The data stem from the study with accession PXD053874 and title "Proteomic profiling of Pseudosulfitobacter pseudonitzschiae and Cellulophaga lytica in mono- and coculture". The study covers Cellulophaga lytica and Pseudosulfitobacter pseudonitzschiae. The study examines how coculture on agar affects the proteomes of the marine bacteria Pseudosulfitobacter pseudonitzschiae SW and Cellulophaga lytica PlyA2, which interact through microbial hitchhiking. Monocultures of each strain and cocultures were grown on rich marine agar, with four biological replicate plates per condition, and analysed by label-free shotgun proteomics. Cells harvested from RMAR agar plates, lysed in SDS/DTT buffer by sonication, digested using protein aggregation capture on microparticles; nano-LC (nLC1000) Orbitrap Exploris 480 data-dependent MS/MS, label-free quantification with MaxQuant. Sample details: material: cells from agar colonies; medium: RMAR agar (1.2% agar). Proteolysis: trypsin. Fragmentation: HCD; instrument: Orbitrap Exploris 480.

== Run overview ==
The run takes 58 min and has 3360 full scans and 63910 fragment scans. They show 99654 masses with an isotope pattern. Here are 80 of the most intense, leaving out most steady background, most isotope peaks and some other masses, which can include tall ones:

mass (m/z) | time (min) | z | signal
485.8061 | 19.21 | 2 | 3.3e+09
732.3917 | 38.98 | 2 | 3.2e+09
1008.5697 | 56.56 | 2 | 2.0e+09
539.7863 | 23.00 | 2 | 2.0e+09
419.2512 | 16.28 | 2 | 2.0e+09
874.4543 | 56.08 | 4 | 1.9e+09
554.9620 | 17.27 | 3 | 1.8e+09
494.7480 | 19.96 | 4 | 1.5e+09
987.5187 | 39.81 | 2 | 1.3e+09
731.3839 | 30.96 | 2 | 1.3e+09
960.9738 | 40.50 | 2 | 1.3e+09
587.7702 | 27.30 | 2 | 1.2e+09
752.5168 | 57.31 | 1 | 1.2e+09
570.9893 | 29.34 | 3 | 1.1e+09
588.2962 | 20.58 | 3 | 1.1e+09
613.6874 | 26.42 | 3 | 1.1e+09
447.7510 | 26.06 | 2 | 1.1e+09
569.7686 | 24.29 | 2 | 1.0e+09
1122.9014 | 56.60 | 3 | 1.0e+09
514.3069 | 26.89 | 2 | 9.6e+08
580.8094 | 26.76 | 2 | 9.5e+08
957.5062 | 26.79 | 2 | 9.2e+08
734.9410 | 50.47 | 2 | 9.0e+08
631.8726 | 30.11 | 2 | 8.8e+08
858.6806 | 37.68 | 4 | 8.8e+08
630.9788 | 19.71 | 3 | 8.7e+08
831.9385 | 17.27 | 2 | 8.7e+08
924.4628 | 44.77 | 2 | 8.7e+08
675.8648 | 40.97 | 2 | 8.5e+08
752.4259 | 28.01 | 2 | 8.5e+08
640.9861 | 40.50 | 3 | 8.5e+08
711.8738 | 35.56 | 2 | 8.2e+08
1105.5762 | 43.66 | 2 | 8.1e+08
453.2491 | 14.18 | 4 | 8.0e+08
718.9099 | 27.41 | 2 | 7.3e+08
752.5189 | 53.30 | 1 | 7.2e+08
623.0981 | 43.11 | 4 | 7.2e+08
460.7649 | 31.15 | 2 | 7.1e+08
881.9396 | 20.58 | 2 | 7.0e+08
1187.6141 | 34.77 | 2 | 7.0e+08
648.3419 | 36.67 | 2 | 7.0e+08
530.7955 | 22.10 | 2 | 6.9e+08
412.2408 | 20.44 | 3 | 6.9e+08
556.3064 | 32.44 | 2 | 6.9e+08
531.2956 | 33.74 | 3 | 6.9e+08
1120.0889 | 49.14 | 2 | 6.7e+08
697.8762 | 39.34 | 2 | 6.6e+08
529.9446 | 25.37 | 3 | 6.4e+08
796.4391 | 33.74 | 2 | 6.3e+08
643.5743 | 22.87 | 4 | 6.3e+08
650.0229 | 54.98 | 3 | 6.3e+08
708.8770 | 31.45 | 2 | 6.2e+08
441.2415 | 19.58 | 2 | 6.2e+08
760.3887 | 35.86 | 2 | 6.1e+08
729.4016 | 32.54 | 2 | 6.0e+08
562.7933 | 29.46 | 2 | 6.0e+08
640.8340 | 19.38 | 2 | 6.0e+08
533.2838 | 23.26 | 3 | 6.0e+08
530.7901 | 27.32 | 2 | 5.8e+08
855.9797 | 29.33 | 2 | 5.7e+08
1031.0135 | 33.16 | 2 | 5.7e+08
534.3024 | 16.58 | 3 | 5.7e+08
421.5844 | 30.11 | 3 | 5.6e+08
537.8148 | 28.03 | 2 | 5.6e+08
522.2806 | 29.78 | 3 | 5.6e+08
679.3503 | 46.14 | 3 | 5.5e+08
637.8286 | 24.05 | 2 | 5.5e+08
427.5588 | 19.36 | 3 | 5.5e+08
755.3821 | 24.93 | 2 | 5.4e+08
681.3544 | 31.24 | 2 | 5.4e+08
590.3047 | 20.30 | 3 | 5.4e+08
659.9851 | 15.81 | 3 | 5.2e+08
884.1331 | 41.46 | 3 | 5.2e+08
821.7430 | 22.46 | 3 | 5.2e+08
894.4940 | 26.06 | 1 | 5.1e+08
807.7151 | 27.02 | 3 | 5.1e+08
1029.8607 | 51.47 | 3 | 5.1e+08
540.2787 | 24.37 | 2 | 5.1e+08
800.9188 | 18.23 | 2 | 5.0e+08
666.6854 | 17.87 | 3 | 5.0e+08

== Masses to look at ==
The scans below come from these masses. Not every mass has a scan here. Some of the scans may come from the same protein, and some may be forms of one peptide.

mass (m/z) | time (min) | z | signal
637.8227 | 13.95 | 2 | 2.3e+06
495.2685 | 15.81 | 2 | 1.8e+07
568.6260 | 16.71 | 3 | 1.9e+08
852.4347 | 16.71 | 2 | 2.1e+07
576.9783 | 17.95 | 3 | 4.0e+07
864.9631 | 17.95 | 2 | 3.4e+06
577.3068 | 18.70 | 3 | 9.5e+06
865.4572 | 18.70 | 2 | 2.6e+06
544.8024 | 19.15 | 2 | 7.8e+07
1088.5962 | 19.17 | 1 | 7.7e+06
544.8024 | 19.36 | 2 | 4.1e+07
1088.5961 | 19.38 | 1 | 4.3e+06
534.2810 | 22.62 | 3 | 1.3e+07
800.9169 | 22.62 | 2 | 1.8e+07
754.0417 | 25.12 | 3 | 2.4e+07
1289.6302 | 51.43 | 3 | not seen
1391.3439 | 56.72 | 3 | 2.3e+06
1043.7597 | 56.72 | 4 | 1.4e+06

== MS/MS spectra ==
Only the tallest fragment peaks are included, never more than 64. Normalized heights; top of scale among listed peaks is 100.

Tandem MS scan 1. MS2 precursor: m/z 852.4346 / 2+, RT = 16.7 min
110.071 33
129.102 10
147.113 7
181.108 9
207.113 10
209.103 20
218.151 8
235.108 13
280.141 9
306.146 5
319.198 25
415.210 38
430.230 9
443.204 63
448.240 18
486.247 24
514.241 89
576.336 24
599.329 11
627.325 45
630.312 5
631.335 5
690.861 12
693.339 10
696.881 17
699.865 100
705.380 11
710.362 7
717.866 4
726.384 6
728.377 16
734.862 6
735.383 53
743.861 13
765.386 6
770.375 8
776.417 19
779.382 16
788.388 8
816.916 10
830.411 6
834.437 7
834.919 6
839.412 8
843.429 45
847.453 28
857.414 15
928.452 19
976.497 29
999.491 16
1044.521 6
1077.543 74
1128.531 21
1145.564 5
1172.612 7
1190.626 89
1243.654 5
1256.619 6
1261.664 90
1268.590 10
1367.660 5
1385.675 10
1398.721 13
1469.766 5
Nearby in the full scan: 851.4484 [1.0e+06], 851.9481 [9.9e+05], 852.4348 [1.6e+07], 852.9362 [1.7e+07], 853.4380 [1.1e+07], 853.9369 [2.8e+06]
Proposed sequence: AYAHALTEAAEKETAK
Confidence in the match: 0.99
Other contenders: nothing close
Interpreted peaks: 110.071 imm. H, 129.102 y1-18, 147.113 y1, 181.108 int(AH-28), 207.113 a2, 209.103 int(AH), 218.151 y2, 235.108 b2, 280.141 int(AHA), 306.146 b3, 319.198 y3, 415.210 a4, 430.230 y4-18, 443.204 b4, 448.240 y4, 486.247 a5, 514.241 b5, 576.336 y5, 599.329 a6, 627.325 b6, 631.335 y12^2+, 690.861 y13-18^2+, 693.339 b13^2+, 699.865 y13^2+, 705.380 y6, 710.362 b7-18, 726.384 y14-18^2+, 728.377 b7, 734.862 b14-18^2+, 735.383 y14^2+, 743.861 b14^2+, 770.375 b15-18^2+, 776.417 y7, 779.382 b15^2+, 816.916 y15^2+, 839.412 b8-18, 843.429 precursor-18^2+, 847.453 y8, 857.414 b8, 928.452 b9, 976.497 y9, 999.491 b10, 1077.543 y10, 1128.531 b11, 1172.612 y11-18, 1190.626 y11, 1243.654 y12-18, 1256.619 b12, 1261.664 y12, 1367.660 b13-18, 1385.675 b13, 1398.721 y13, 1469.766 y14

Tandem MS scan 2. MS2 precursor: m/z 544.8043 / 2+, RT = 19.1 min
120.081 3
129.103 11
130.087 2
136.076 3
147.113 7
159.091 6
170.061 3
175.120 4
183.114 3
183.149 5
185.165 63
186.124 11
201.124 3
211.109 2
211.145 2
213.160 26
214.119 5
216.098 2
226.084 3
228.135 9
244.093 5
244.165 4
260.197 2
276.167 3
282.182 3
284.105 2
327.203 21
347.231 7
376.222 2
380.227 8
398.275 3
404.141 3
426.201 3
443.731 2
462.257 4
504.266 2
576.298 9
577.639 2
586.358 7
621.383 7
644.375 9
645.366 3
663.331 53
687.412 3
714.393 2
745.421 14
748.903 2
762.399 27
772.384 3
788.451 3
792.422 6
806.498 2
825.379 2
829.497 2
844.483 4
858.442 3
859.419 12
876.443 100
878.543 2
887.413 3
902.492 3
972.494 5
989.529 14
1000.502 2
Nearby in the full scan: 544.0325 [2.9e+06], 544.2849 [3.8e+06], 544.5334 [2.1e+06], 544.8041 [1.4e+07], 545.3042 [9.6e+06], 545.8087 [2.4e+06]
Proposed sequence: VLNVSNDSLK
Confidence in the match: 0.99
Other contenders: nothing close
Interpreted peaks: 129.103 y1-18, 130.087 y1-17, 147.113 y1, 183.114 int(SL-18), 185.165 a2, 186.124 int(NV-28), 201.124 int(SL), 213.160 b2, 214.119 int(NV), 228.135 int(LN), 260.197 y2, 327.203 b3, 347.231 y3, 404.141 int(SNDS), 462.257 y4, 576.298 y5, 663.331 y6, 762.399 y7, 859.419 y8-17, 876.443 y8, 972.494 y9-17, 989.529 y9

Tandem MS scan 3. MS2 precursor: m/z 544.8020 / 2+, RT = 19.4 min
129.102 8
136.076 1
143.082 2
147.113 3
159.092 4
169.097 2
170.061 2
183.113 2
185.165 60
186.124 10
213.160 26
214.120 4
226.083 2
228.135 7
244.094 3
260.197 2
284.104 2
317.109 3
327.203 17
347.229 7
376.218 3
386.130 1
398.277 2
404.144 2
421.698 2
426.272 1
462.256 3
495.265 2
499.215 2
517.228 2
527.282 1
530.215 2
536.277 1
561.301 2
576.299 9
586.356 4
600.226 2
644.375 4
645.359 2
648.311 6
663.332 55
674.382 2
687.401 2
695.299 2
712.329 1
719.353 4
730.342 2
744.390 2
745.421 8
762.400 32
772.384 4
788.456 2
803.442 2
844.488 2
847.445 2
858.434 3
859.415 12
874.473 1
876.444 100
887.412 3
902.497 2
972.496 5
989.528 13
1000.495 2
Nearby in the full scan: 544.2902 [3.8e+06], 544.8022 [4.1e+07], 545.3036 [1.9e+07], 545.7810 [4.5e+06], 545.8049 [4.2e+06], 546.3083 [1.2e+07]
Same precursor as scan 2 and at about the same time. The peaks in common include that scan's y2, y3, y4, y5, y6, y7, y8 and y9.
Proposed sequence: VLNVSNDSLK
Confidence in the match: 0.99
Other contenders: nothing close
Interpreted peaks: 129.102 y1-18, 147.113 y1, 185.165 a2, 213.160 b2, 228.135 int(LN), 260.197 y2, 317.109 int(SND), 327.203 b3, 347.229 y3, 398.277 a4, 404.144 int(SNDS), 426.272 b4, 462.256 y4, 495.265 y9^2+, 576.299 y5, 663.332 y6, 744.390 y7-18, 762.400 y7, 858.434 y8-18, 859.415 y8-17, 876.444 y8, 972.496 y9-17, 989.528 y9
Looks chimeric with: AAAAELGISER/2 at m/z 544.29, with 143.082 b2, 214.120 b3, 527.282 b6, 561.301 y5, 674.382 y6

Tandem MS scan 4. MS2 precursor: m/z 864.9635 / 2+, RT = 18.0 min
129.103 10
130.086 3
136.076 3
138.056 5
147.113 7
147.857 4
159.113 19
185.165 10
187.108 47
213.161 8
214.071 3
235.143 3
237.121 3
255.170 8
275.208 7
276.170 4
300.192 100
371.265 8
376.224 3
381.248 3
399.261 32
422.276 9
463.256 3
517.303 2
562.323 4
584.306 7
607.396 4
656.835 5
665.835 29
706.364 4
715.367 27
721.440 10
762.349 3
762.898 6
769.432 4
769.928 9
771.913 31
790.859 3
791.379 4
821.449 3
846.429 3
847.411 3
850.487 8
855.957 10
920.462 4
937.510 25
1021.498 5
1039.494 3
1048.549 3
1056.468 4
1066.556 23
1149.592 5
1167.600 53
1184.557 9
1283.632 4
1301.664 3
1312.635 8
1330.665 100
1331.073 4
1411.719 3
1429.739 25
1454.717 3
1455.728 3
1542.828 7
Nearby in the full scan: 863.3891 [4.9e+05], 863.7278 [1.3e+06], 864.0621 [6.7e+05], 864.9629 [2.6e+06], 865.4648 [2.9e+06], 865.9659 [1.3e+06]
Proposed sequence: SVLVYTESENGKFKK
Confidence in the match: 0.99
Other contenders: nothing close
Interpreted peaks: 129.103 y1-18, 130.086 y1-17, 136.076 imm. Y, 147.113 y1, 159.113 a2, 185.165 int(VL-28), 187.108 b2, 213.161 int(VL), 275.208 y2, 276.170 int(KF), 300.192 b3, 371.265 a4, 376.224 int(LVY), 381.248 b4-18, 399.261 b4, 422.276 y3, 562.323 b5, 584.306 y10^2+, 607.396 y5, 656.835 y11-18^2+, 665.835 y11^2+, 706.364 y12-18^2+, 715.367 y12^2+, 721.440 y6, 771.913 y13^2+, 821.449 y14^2+, 850.487 y7, 855.957 precursor-18^2+, 937.510 y8, 1048.549 y9-18, 1066.556 y9, 1149.592 y10-18, 1167.600 y10, 1330.665 y11, 1411.719 y12-18, 1429.739 y12, 1454.717 b13, 1455.728 b13 M+1, 1542.828 y13

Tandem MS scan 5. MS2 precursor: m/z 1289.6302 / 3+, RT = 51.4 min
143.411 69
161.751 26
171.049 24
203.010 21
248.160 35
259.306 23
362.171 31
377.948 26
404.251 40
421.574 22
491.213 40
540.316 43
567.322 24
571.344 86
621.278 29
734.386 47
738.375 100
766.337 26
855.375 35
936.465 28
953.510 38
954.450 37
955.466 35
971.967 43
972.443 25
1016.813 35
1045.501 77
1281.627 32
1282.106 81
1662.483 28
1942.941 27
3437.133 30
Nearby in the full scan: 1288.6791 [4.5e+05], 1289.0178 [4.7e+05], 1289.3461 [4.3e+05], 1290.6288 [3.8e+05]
Proposed sequence: EVASYAYAVAQQLGTTVTAVSFNADNNETLGNYGVTK
Confidence in the match: 0.90
Other contenders: nothing close
Interpreted peaks: 248.160 y2, 404.251 y4, 567.322 y5, 621.278 b6, 738.375 y7, 766.337 b7-18, 855.375 b8, 954.450 b9, 971.967 y18^2+, 1281.627 b12, 1942.941 y18

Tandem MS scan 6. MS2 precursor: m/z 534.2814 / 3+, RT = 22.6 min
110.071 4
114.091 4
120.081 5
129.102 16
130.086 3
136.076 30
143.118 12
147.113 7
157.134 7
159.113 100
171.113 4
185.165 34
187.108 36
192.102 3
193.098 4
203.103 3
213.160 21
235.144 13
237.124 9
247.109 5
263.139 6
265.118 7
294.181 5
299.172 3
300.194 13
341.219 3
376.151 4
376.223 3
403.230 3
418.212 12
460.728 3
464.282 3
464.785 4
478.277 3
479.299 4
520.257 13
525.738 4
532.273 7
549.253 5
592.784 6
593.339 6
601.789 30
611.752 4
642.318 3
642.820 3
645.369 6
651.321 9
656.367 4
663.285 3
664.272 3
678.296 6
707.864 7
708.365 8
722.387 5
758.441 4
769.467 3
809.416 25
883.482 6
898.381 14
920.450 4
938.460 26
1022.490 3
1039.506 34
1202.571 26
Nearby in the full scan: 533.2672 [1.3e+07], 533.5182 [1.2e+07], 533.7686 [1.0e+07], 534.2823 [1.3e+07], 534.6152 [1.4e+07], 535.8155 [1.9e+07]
Against scan 4, the neutral mass is about 128.09 Da lighter. The peaks in common include that scan's b2, b3 and y1. Moved by the same mass: that scan's y3 to 294.181 (y2 here), y5 to 479.299 (y4 here), y6 to 593.339 (y5 here), y7 to 722.387 (y6 here), y8 to 809.416 (y7 here).
Proposed sequence: SVLVYTESENGKFK
Confidence in the match: 0.99
Other contenders: nothing close
Interpreted peaks: 120.081 imm. F, 129.102 y1-18, 130.086 y1-17, 136.076 imm. Y, 147.113 y1, 159.113 a2, 185.165 int(VL-28), 187.108 b2, 213.160 int(VL), 235.144 int(VY-28), 237.124 int(YT-28), 247.109 int(YT-18), 263.139 int(VY), 265.118 int(YT), 294.181 y2, 300.194 b3, 376.223 int(LVY), 460.728 y8-18^2+, 479.299 y4, 520.257 y9^2+, 592.784 y10-18^2+, 593.339 y5, 601.789 y10^2+, 642.318 y11-18^2+, 642.820 y11-18^2+ M+1, 651.321 y11^2+, 707.864 y12^2+, 708.365 y12^2+ M+1, 722.387 y6, 809.416 y7, 920.450 y8-18, 938.460 y8, 1039.506 y9, 1202.571 y10

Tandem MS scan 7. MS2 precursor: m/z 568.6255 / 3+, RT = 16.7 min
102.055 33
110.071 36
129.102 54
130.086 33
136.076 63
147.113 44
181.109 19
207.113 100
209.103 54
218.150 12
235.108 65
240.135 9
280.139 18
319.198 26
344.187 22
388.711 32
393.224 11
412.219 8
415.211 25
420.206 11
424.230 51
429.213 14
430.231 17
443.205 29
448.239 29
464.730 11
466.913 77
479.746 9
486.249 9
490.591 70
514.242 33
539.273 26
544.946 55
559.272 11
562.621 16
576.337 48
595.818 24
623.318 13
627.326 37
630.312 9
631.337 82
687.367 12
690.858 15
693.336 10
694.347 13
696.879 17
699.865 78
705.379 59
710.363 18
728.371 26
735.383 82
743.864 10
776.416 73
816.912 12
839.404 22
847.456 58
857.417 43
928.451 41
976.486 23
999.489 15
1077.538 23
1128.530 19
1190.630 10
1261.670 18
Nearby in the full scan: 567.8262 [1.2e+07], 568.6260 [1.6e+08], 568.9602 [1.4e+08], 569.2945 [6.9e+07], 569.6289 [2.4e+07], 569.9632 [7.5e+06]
The same neutral mass as scan 1, in a different charge state and at about the same time. Shared peaks include scan 1's y9, y10, y11, y12, y12^2+, y13^2+, y14^2+ and y15^2+.
Proposed sequence: AYAHALTEAAEKETAK
Confidence in the match: 0.99
Other contenders: nothing close
Interpreted peaks: 102.055 imm. E, 110.071 imm. H, 129.102 y1-18, 130.086 y1-17, 136.076 imm. Y, 147.113 y1, 181.109 int(AH-28), 207.113 a2, 209.103 int(AH), 218.150 y2, 235.108 b2, 280.139 int(AHA), 319.198 y3, 344.187 y6-18^2+, 388.711 y7^2+, 393.224 int(AHAL), 415.211 a4, 420.206 b8-18^2+, 424.230 y8^2+, 429.213 b8^2+, 430.231 y4-18, 443.205 b4, 448.239 y4, 464.730 b9^2+, 466.913 y13^3+, 479.746 y9-18^2+, 486.249 a5, 490.591 y14^3+, 514.242 b5, 539.273 y10^2+, 544.946 y15^3+, 562.621 precursor-18^3+, 576.337 y5, 595.818 y11^2+, 627.326 b6, 631.337 y12^2+, 687.367 y6-18, 690.858 y13-18^2+, 693.336 b13^2+, 699.865 y13^2+, 705.379 y6, 710.363 b7-18, 728.371 b7, 735.383 y14^2+, 743.864 b14^2+, 776.416 y7, 816.912 y15^2+, 839.404 b8-18, 847.456 y8, 857.417 b8, 928.451 b9, 976.486 y9, 999.489 b10, 1077.538 y10, 1128.530 b11, 1190.630 y11, 1261.670 y12

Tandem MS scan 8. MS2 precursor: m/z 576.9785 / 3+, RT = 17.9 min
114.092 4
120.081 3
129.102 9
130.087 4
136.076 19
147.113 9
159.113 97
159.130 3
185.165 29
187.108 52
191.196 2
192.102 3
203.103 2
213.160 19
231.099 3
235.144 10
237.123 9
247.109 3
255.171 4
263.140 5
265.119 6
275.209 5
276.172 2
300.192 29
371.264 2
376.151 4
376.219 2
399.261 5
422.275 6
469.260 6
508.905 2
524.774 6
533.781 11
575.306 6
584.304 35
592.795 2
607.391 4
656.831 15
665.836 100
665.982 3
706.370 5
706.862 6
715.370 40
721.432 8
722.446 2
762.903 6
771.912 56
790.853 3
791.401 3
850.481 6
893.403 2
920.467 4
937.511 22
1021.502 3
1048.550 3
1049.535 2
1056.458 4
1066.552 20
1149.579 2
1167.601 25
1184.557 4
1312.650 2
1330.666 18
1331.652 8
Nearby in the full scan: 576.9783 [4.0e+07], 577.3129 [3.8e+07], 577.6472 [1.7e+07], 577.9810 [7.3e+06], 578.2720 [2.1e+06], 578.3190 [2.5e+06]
The same neutral mass as scan 4, in a different charge state and at about the same time. The peaks in common include that scan's y8, y9, y10, y10^2+, y11, y11^2+, y12^2+ and y13^2+.
Proposed sequence: SVLVYTESENGKFKK
Confidence in the match: 0.99
Other contenders: nothing close
Interpreted peaks: 120.081 imm. F, 129.102 y1-18, 130.087 y1-17, 136.076 imm. Y, 147.113 y1, 159.113 a2, 185.165 int(VL-28), 187.108 b2, 203.103 int(TE-28), 213.160 int(VL), 231.099 int(TE), 235.144 int(VY-28), 237.123 int(YT-28), 247.109 int(YT-18), 263.140 int(VY), 265.119 int(YT), 275.209 y2, 276.172 int(KF), 300.192 b3, 371.264 a4, 399.261 b4, 422.275 y3, 469.260 y8^2+, 524.774 y9-18^2+, 533.781 y9^2+, 584.304 y10^2+, 607.391 y5, 656.831 y11-18^2+, 665.836 y11^2+, 706.370 y12-18^2+, 706.862 y12-17^2+, 715.370 y12^2+, 721.432 y6, 762.903 y13-18^2+, 771.912 y13^2+, 850.481 y7, 937.511 y8, 1048.550 y9-18, 1049.535 y9-17, 1066.552 y9, 1167.601 y10, 1312.650 y11-18, 1330.666 y11

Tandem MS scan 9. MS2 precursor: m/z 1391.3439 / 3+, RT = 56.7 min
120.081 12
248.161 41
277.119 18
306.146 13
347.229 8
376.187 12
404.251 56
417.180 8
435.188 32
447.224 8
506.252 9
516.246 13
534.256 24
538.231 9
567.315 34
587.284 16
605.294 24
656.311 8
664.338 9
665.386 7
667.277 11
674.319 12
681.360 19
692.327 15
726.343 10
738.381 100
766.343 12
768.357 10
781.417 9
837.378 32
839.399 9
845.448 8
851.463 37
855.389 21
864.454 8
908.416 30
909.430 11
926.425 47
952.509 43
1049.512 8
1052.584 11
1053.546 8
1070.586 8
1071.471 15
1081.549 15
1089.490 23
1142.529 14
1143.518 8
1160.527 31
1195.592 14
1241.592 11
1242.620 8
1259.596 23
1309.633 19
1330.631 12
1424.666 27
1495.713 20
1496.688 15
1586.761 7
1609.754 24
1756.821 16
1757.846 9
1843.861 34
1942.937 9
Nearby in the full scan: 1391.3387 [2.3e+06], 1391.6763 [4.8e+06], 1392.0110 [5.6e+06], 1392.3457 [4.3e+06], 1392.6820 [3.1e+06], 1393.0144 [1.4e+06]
Relative to scan 5, this peptide measures about 305.14 Da heavier. Recurring here: scan 5's y2, y4, y5 and y7. Moved by the same mass: scan 5's b6 to 926.425 (b9 here), b8 to 1160.527 (b11 here), b9 to 1259.596 (b12 here), b12 to 1586.761 (b15 here).
Proposed sequence: SAFEVASYAYAVAQQLGTTVTAVSFNADNNETLGNYGVTK
Confidence in the match: 0.99
Other contenders: nothing close
Interpreted peaks: 120.081 imm. F, 248.161 y2, 277.119 int(FE), 306.146 b3, 347.229 y3, 376.187 int(FEV), 404.251 y4, 417.180 b4-18, 435.188 b4, 447.224 int(AFEV), 516.246 b5-18, 534.256 b5, 567.315 y5, 587.284 b6-18, 605.294 b6, 674.319 b7-18, 681.360 y6, 692.327 b7, 738.381 y7, 837.378 b8-18, 851.463 y8, 855.389 b8, 908.416 b9-18, 926.425 b9, 952.509 y9, 1071.471 b10-18, 1081.549 y10, 1089.490 b10, 1160.527 b11, 1195.592 y11, 1241.592 b12-18, 1259.596 b12, 1309.633 y12, 1330.631 b13, 1424.666 y13, 1495.713 y14, 1586.761 b15, 1609.754 y15, 1843.861 y17

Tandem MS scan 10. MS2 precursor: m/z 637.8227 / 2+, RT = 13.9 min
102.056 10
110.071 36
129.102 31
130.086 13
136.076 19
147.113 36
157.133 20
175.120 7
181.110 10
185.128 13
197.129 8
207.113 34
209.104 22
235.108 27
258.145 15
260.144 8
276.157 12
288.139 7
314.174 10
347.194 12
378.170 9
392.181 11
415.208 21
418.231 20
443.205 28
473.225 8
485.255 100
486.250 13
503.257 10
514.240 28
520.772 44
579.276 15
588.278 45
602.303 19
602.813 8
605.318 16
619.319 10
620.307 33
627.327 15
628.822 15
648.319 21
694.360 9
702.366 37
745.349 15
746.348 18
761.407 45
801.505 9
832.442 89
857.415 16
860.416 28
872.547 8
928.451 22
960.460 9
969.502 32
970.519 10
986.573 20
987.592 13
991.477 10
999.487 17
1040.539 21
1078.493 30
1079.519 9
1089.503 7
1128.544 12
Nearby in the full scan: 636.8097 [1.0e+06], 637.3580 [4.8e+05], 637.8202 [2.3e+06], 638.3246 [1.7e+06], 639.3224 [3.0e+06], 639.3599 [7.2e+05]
Relative to scan 1, the neutral mass is about 429.22 Da lighter. Recurring here: that scan's b4, b5, b6, b8, b9, b10, b11 and y1. Moved by the same mass: that scan's y6 to 276.157 (y2 here), y7 to 347.194 (y3 here), y8 to 418.231 (y4 here), y10 to 648.319 (y6 here), y11 to 761.407 (y7 here).
Proposed sequence: AYAHALTEAAEK
Confidence in the match: 0.99
Other contenders: nothing close
Interpreted peaks: 102.056 imm. E, 110.071 imm. H, 129.102 y1-18, 130.086 y1-17, 136.076 imm. Y, 147.113 y1, 157.133 int(AL-28), 181.110 int(AH-28), 185.128 int(AL), 207.113 a2, 209.104 int(AH), 235.108 b2, 258.145 y2-18, 276.157 y2, 288.139 b3-18, 347.194 y3, 415.208 a4, 418.231 y4, 443.205 b4, 485.255 y9^2+, 486.250 a5, 514.240 b5, 520.772 y10^2+, 602.303 y11^2+, 627.327 b6, 628.822 precursor-18^2+, 648.319 y6, 761.407 y7, 832.442 y8, 857.415 b8, 928.451 b9, 969.502 y9, 999.487 b10, 1040.539 y10, 1128.544 b11

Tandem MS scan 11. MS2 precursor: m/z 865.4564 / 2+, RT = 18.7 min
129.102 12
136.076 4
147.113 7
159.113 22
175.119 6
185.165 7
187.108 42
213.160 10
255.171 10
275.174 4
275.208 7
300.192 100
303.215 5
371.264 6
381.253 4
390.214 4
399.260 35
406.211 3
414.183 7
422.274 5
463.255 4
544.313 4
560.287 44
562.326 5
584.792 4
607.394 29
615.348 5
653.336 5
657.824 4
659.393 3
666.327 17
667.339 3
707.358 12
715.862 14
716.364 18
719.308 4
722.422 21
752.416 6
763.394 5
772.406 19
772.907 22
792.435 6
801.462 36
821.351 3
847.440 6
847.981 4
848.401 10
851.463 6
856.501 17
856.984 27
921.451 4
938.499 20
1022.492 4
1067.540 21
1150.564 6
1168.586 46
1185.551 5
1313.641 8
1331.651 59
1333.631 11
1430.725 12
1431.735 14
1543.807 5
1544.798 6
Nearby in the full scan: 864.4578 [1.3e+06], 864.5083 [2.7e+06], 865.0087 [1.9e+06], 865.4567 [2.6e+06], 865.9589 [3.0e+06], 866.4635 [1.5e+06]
Against scan 8, this peptide measures about 0.98 Da heavier. Shared peaks include scan 8's b2, b3, b4, y1, y2, y3 and y5. Moved by the same mass: that scan's y6 to 722.422, y7 to 851.463, y8 to 938.499, y9 to 1067.540, y10 to 1168.586.
Proposed sequence: SVLVYTESEN[Deamidated]GKFKK
Confidence in the match: 0.99
Other contenders: nothing close
Interpreted peaks: 129.102 y1-18, 136.076 imm. Y, 147.113 y1, 159.113 a2, 185.165 int(VL-28), 187.108 b2, 213.160 int(VL), 275.208 y2, 300.192 b3, 371.264 a4, 381.253 b4-18, 399.260 b4, 422.274 y3, 544.313 b5-18, 562.326 b5, 584.792 y10^2+, 607.394 y5, 666.327 y11^2+, 715.862 y12^2+, 716.364 y12^2+ M+1, 722.422 y6, 763.394 y13-18^2+, 772.406 y13^2+, 772.907 y13^2+ M+1, 851.463 y7, 938.499 y8, 1067.540 y9, 1150.564 y10-18, 1168.586 y10, 1313.641 y11-18, 1331.651 y11, 1430.725 y12, 1431.735 y12 M+1, 1543.807 y13, 1544.798 y13 M+1

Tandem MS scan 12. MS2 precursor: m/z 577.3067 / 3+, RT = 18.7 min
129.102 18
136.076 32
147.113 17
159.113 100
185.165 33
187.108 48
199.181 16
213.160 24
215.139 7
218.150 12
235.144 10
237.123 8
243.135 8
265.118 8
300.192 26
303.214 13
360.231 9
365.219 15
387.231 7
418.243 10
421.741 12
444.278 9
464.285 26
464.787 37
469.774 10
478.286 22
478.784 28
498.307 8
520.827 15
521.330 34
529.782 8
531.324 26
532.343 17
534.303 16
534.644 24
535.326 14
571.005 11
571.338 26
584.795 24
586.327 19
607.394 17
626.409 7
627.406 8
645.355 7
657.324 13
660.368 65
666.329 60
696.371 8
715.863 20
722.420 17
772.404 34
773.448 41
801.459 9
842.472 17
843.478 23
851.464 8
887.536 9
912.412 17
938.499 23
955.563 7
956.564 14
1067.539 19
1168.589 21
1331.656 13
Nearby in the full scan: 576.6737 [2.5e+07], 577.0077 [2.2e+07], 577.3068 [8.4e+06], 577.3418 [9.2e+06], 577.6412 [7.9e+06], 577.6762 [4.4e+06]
The same neutral mass as scan 11, in a different charge state and at about the same time. Recurring here: scan 11's y8, y9, y10, y10^2+, y11, y11^2+, y12^2+ and y13^2+.
Proposed sequence: SVLVYTESEN[Deamidated]GKFKK
Confidence in the match: 0.99
Other contenders: nothing close
Interpreted peaks: 129.102 y1-18, 136.076 imm. Y, 147.113 y1, 159.113 a2, 187.108 b2, 300.192 b3, 584.795 y10^2+, 607.394 y5, 645.355 b6-18, 657.324 y11-18^2+, 666.329 y11^2+, 715.863 y12^2+, 722.420 y6, 772.404 y13^2+, 851.464 y7, 938.499 y8, 1067.539 y9, 1168.589 y10, 1331.656 y11

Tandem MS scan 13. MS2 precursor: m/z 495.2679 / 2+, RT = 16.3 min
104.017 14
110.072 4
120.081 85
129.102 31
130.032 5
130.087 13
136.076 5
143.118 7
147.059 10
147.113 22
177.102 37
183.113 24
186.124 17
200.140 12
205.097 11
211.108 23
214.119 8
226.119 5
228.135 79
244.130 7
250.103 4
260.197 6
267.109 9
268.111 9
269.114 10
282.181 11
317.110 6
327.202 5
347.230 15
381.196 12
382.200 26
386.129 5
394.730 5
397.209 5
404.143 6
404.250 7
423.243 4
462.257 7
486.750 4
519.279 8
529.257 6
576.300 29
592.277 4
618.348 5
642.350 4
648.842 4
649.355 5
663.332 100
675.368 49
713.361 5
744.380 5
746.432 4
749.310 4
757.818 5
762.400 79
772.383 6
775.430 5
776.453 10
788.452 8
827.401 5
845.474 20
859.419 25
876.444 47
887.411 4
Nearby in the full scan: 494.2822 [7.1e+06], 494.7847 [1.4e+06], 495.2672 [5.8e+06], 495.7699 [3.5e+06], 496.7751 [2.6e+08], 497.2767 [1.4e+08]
Against scan 3, the neutral mass is about 99.07 Da lighter. Recurring here: scan 3's y1, y2, y3, y4, y5, y6, y7 and y8. Moved by the same mass: scan 3's b3 to 228.135 (b2 here), b4 to 327.202 (b3 here).
Proposed sequence: LNVSNDSLK
Confidence in the match: 0.99
Other contenders: nothing close
Interpreted peaks: 129.102 y1-18, 130.087 y1-17, 147.113 y1, 186.124 int(NV-28), 200.140 a2, 211.108 b2-17, 214.119 int(NV), 228.135 b2, 260.197 y2, 317.110 int(SND), 327.202 b3, 347.230 y3, 397.209 b4-17, 404.143 int(SNDS), 462.257 y4, 486.750 precursor-17^2+, 576.300 y5, 663.332 y6, 762.400 y7, 859.419 y8-17, 876.444 y8

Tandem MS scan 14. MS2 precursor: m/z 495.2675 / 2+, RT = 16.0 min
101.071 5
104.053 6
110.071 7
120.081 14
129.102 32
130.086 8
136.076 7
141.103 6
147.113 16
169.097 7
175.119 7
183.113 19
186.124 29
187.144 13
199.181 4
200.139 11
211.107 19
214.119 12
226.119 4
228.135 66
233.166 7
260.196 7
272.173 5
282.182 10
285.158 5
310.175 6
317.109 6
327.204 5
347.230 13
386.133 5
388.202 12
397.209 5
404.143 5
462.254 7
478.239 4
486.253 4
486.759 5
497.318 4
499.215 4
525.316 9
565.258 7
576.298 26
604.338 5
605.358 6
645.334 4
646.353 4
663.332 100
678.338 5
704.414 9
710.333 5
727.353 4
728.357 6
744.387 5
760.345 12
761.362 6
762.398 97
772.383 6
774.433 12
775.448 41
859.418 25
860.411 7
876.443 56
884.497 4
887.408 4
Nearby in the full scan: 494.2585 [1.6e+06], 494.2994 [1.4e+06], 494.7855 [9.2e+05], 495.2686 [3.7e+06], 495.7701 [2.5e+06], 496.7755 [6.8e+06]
The same precursor as scan 13 and at about the same time. Shared peaks include that scan's y1, y2, y3, y4, y5, y6, y7 and y8.
Proposed sequence: LNVSNDSLK
Confidence in the match: 0.99
Other contenders: nothing close
Interpreted peaks: 129.102 y1-18, 130.086 y1-17, 147.113 y1, 186.124 int(NV-28), 200.139 a2, 211.107 b2-17, 214.119 int(NV), 228.135 b2, 260.196 y2, 310.175 b3-17, 317.109 int(SND), 327.204 b3, 347.230 y3, 397.209 b4-17, 404.143 int(SNDS), 462.254 y4, 486.759 precursor-17^2+, 576.298 y5, 663.332 y6, 744.387 y7-18, 762.398 y7, 859.418 y8-17, 876.443 y8

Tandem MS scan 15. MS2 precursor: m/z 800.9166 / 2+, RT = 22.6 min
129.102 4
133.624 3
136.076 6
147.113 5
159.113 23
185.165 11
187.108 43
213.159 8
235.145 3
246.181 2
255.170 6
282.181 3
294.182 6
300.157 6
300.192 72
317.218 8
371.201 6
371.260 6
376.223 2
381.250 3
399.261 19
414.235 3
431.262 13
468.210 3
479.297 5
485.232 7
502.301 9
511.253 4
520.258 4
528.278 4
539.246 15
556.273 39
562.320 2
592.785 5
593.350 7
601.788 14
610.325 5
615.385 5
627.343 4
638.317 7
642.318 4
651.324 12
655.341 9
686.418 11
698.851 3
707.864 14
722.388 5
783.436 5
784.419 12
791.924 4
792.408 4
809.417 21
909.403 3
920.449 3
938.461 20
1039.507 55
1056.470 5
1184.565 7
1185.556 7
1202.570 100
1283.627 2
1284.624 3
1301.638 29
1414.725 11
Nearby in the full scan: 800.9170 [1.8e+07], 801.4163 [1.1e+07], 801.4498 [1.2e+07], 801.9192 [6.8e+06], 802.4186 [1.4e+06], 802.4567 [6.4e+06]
The same neutral mass as scan 6, at another charge and at about the same time. Recurring here: that scan's y7, y8, y9, y9^2+, y10, y10^2+, y11^2+ and y12^2+.
Proposed sequence: SVLVYTESENGKFK
Confidence in the match: 0.99
Other contenders: nothing close
Interpreted peaks: 129.102 y1-18, 136.076 imm. Y, 147.113 y1, 159.113 a2, 185.165 int(VL-28), 187.108 b2, 213.159 int(VL), 282.181 b3-18, 294.182 y2, 300.192 b3, 376.223 int(LVY), 381.250 b4-18, 399.261 b4, 479.297 y4, 511.253 y9-18^2+, 520.258 y9^2+, 562.320 b5, 592.785 y10-18^2+, 601.788 y10^2+, 642.318 y11-18^2+, 651.324 y11^2+, 707.864 y12^2+, 722.388 y6, 792.408 b7, 809.417 y7, 920.449 y8-18, 938.461 y8, 1039.507 y9, 1184.565 y10-18, 1202.570 y10, 1283.627 y11-18, 1284.624 y11-17, 1301.638 y11, 1414.725 y12

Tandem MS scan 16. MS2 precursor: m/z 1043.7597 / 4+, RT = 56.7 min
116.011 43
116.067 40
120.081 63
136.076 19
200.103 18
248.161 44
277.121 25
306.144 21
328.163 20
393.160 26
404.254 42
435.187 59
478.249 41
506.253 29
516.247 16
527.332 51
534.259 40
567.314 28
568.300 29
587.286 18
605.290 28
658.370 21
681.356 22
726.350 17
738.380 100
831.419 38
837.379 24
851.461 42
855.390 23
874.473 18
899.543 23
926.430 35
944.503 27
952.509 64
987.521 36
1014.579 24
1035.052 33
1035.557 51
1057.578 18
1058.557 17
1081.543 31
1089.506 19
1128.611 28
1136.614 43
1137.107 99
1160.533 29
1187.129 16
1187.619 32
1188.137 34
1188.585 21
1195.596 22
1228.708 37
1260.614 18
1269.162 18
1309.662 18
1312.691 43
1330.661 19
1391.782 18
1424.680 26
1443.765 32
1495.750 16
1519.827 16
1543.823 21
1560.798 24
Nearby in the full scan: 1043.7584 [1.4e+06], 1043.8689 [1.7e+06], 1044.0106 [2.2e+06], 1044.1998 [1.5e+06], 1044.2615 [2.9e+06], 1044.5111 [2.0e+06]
The same neutral mass as scan 9, at another charge and at about the same time. The peaks in common include that scan's y6, y7, y8, y9, y10, y11, y12 and y13.
Proposed sequence: SAFEVASYAYAVAQQLGTTVTAVSFNADNNETLGNYGVTK
Confidence in the match: 0.90
Other contenders: nothing close
Interpreted peaks: 120.081 imm. F, 136.076 imm. Y, 200.103 int(AQ), 248.161 y2, 277.121 int(FE), 306.144 b3, 328.163 int(AQQ), 404.254 y4, 435.187 b4, 516.247 b5-18, 534.259 b5, 567.314 y5, 587.286 b6-18, 605.290 b6, 681.356 y6, 738.380 y7, 837.379 b8-18, 851.461 y8, 855.390 b8, 926.430 b9, 952.509 y9, 1081.543 y10, 1089.506 b10, 1160.533 b11, 1195.596 y11, 1309.662 y12, 1424.680 y13

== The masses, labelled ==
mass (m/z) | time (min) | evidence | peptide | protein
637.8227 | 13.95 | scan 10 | AYAHALTEAAEK | Electron transfer flavoprotein alpha subunit (F0RD75)
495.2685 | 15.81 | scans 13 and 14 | LNVSNDSLK | Electron transfer flavoprotein alpha subunit (F0RD75)
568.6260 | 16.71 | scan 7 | AYAHALTEAAEKETAK | Electron transfer flavoprotein alpha subunit (F0RD75)
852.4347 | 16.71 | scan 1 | AYAHALTEAAEKETAK | Electron transfer flavoprotein alpha subunit (F0RD75)
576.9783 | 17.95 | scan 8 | SVLVYTESENGKFKK | Electron transfer flavoprotein alpha subunit (F0RD75)
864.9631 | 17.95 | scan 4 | SVLVYTESENGKFKK | Electron transfer flavoprotein alpha subunit (F0RD75)
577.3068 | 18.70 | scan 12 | SVLVYTESEN[Deamidated]GKFKK | Electron transfer flavoprotein alpha subunit (F0RD75)
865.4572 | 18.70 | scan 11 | SVLVYTESEN[Deamidated]GKFKK | Electron transfer flavoprotein alpha subunit (F0RD75)
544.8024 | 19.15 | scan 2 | VLNVSNDSLK | Electron transfer flavoprotein alpha subunit (F0RD75)
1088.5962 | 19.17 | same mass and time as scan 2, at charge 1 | VLNVSNDSLK | Electron transfer flavoprotein alpha subunit (F0RD75)
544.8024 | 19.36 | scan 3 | VLNVSNDSLK | Electron transfer flavoprotein alpha subunit (F0RD75)
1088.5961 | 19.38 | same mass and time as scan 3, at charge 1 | VLNVSNDSLK | Electron transfer flavoprotein alpha subunit (F0RD75)
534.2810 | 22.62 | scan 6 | SVLVYTESENGKFK | Electron transfer flavoprotein alpha subunit (F0RD75)
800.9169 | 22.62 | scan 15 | SVLVYTESENGKFK | Electron transfer flavoprotein alpha subunit (F0RD75)
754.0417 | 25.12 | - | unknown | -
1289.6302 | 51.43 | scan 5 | EVASYAYAVAQQLGTTVTAVSFNADNNETLGNYGVTK | Electron transfer flavoprotein alpha subunit (F0RD75)
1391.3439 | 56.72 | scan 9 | SAFEVASYAYAVAQQLGTTVTAVSFNADNNETLGNYGVTK | Electron transfer flavoprotein alpha subunit (F0RD75)
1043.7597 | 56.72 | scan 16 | SAFEVASYAYAVAQQLGTTVTAVSFNADNNETLGNYGVTK | Electron transfer flavoprotein alpha subunit (F0RD75)

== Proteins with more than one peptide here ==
- Scans 1, 2, 3, 4, 5, 6, 7, 8, 9, 10, 11, 12, 13, 14, 15 and 16: 8 peptides of Electron transfer flavoprotein alpha subunit (Celly_1954, F0RD75). These scans cover residues 2-66 and 72-87 of its 322 residues.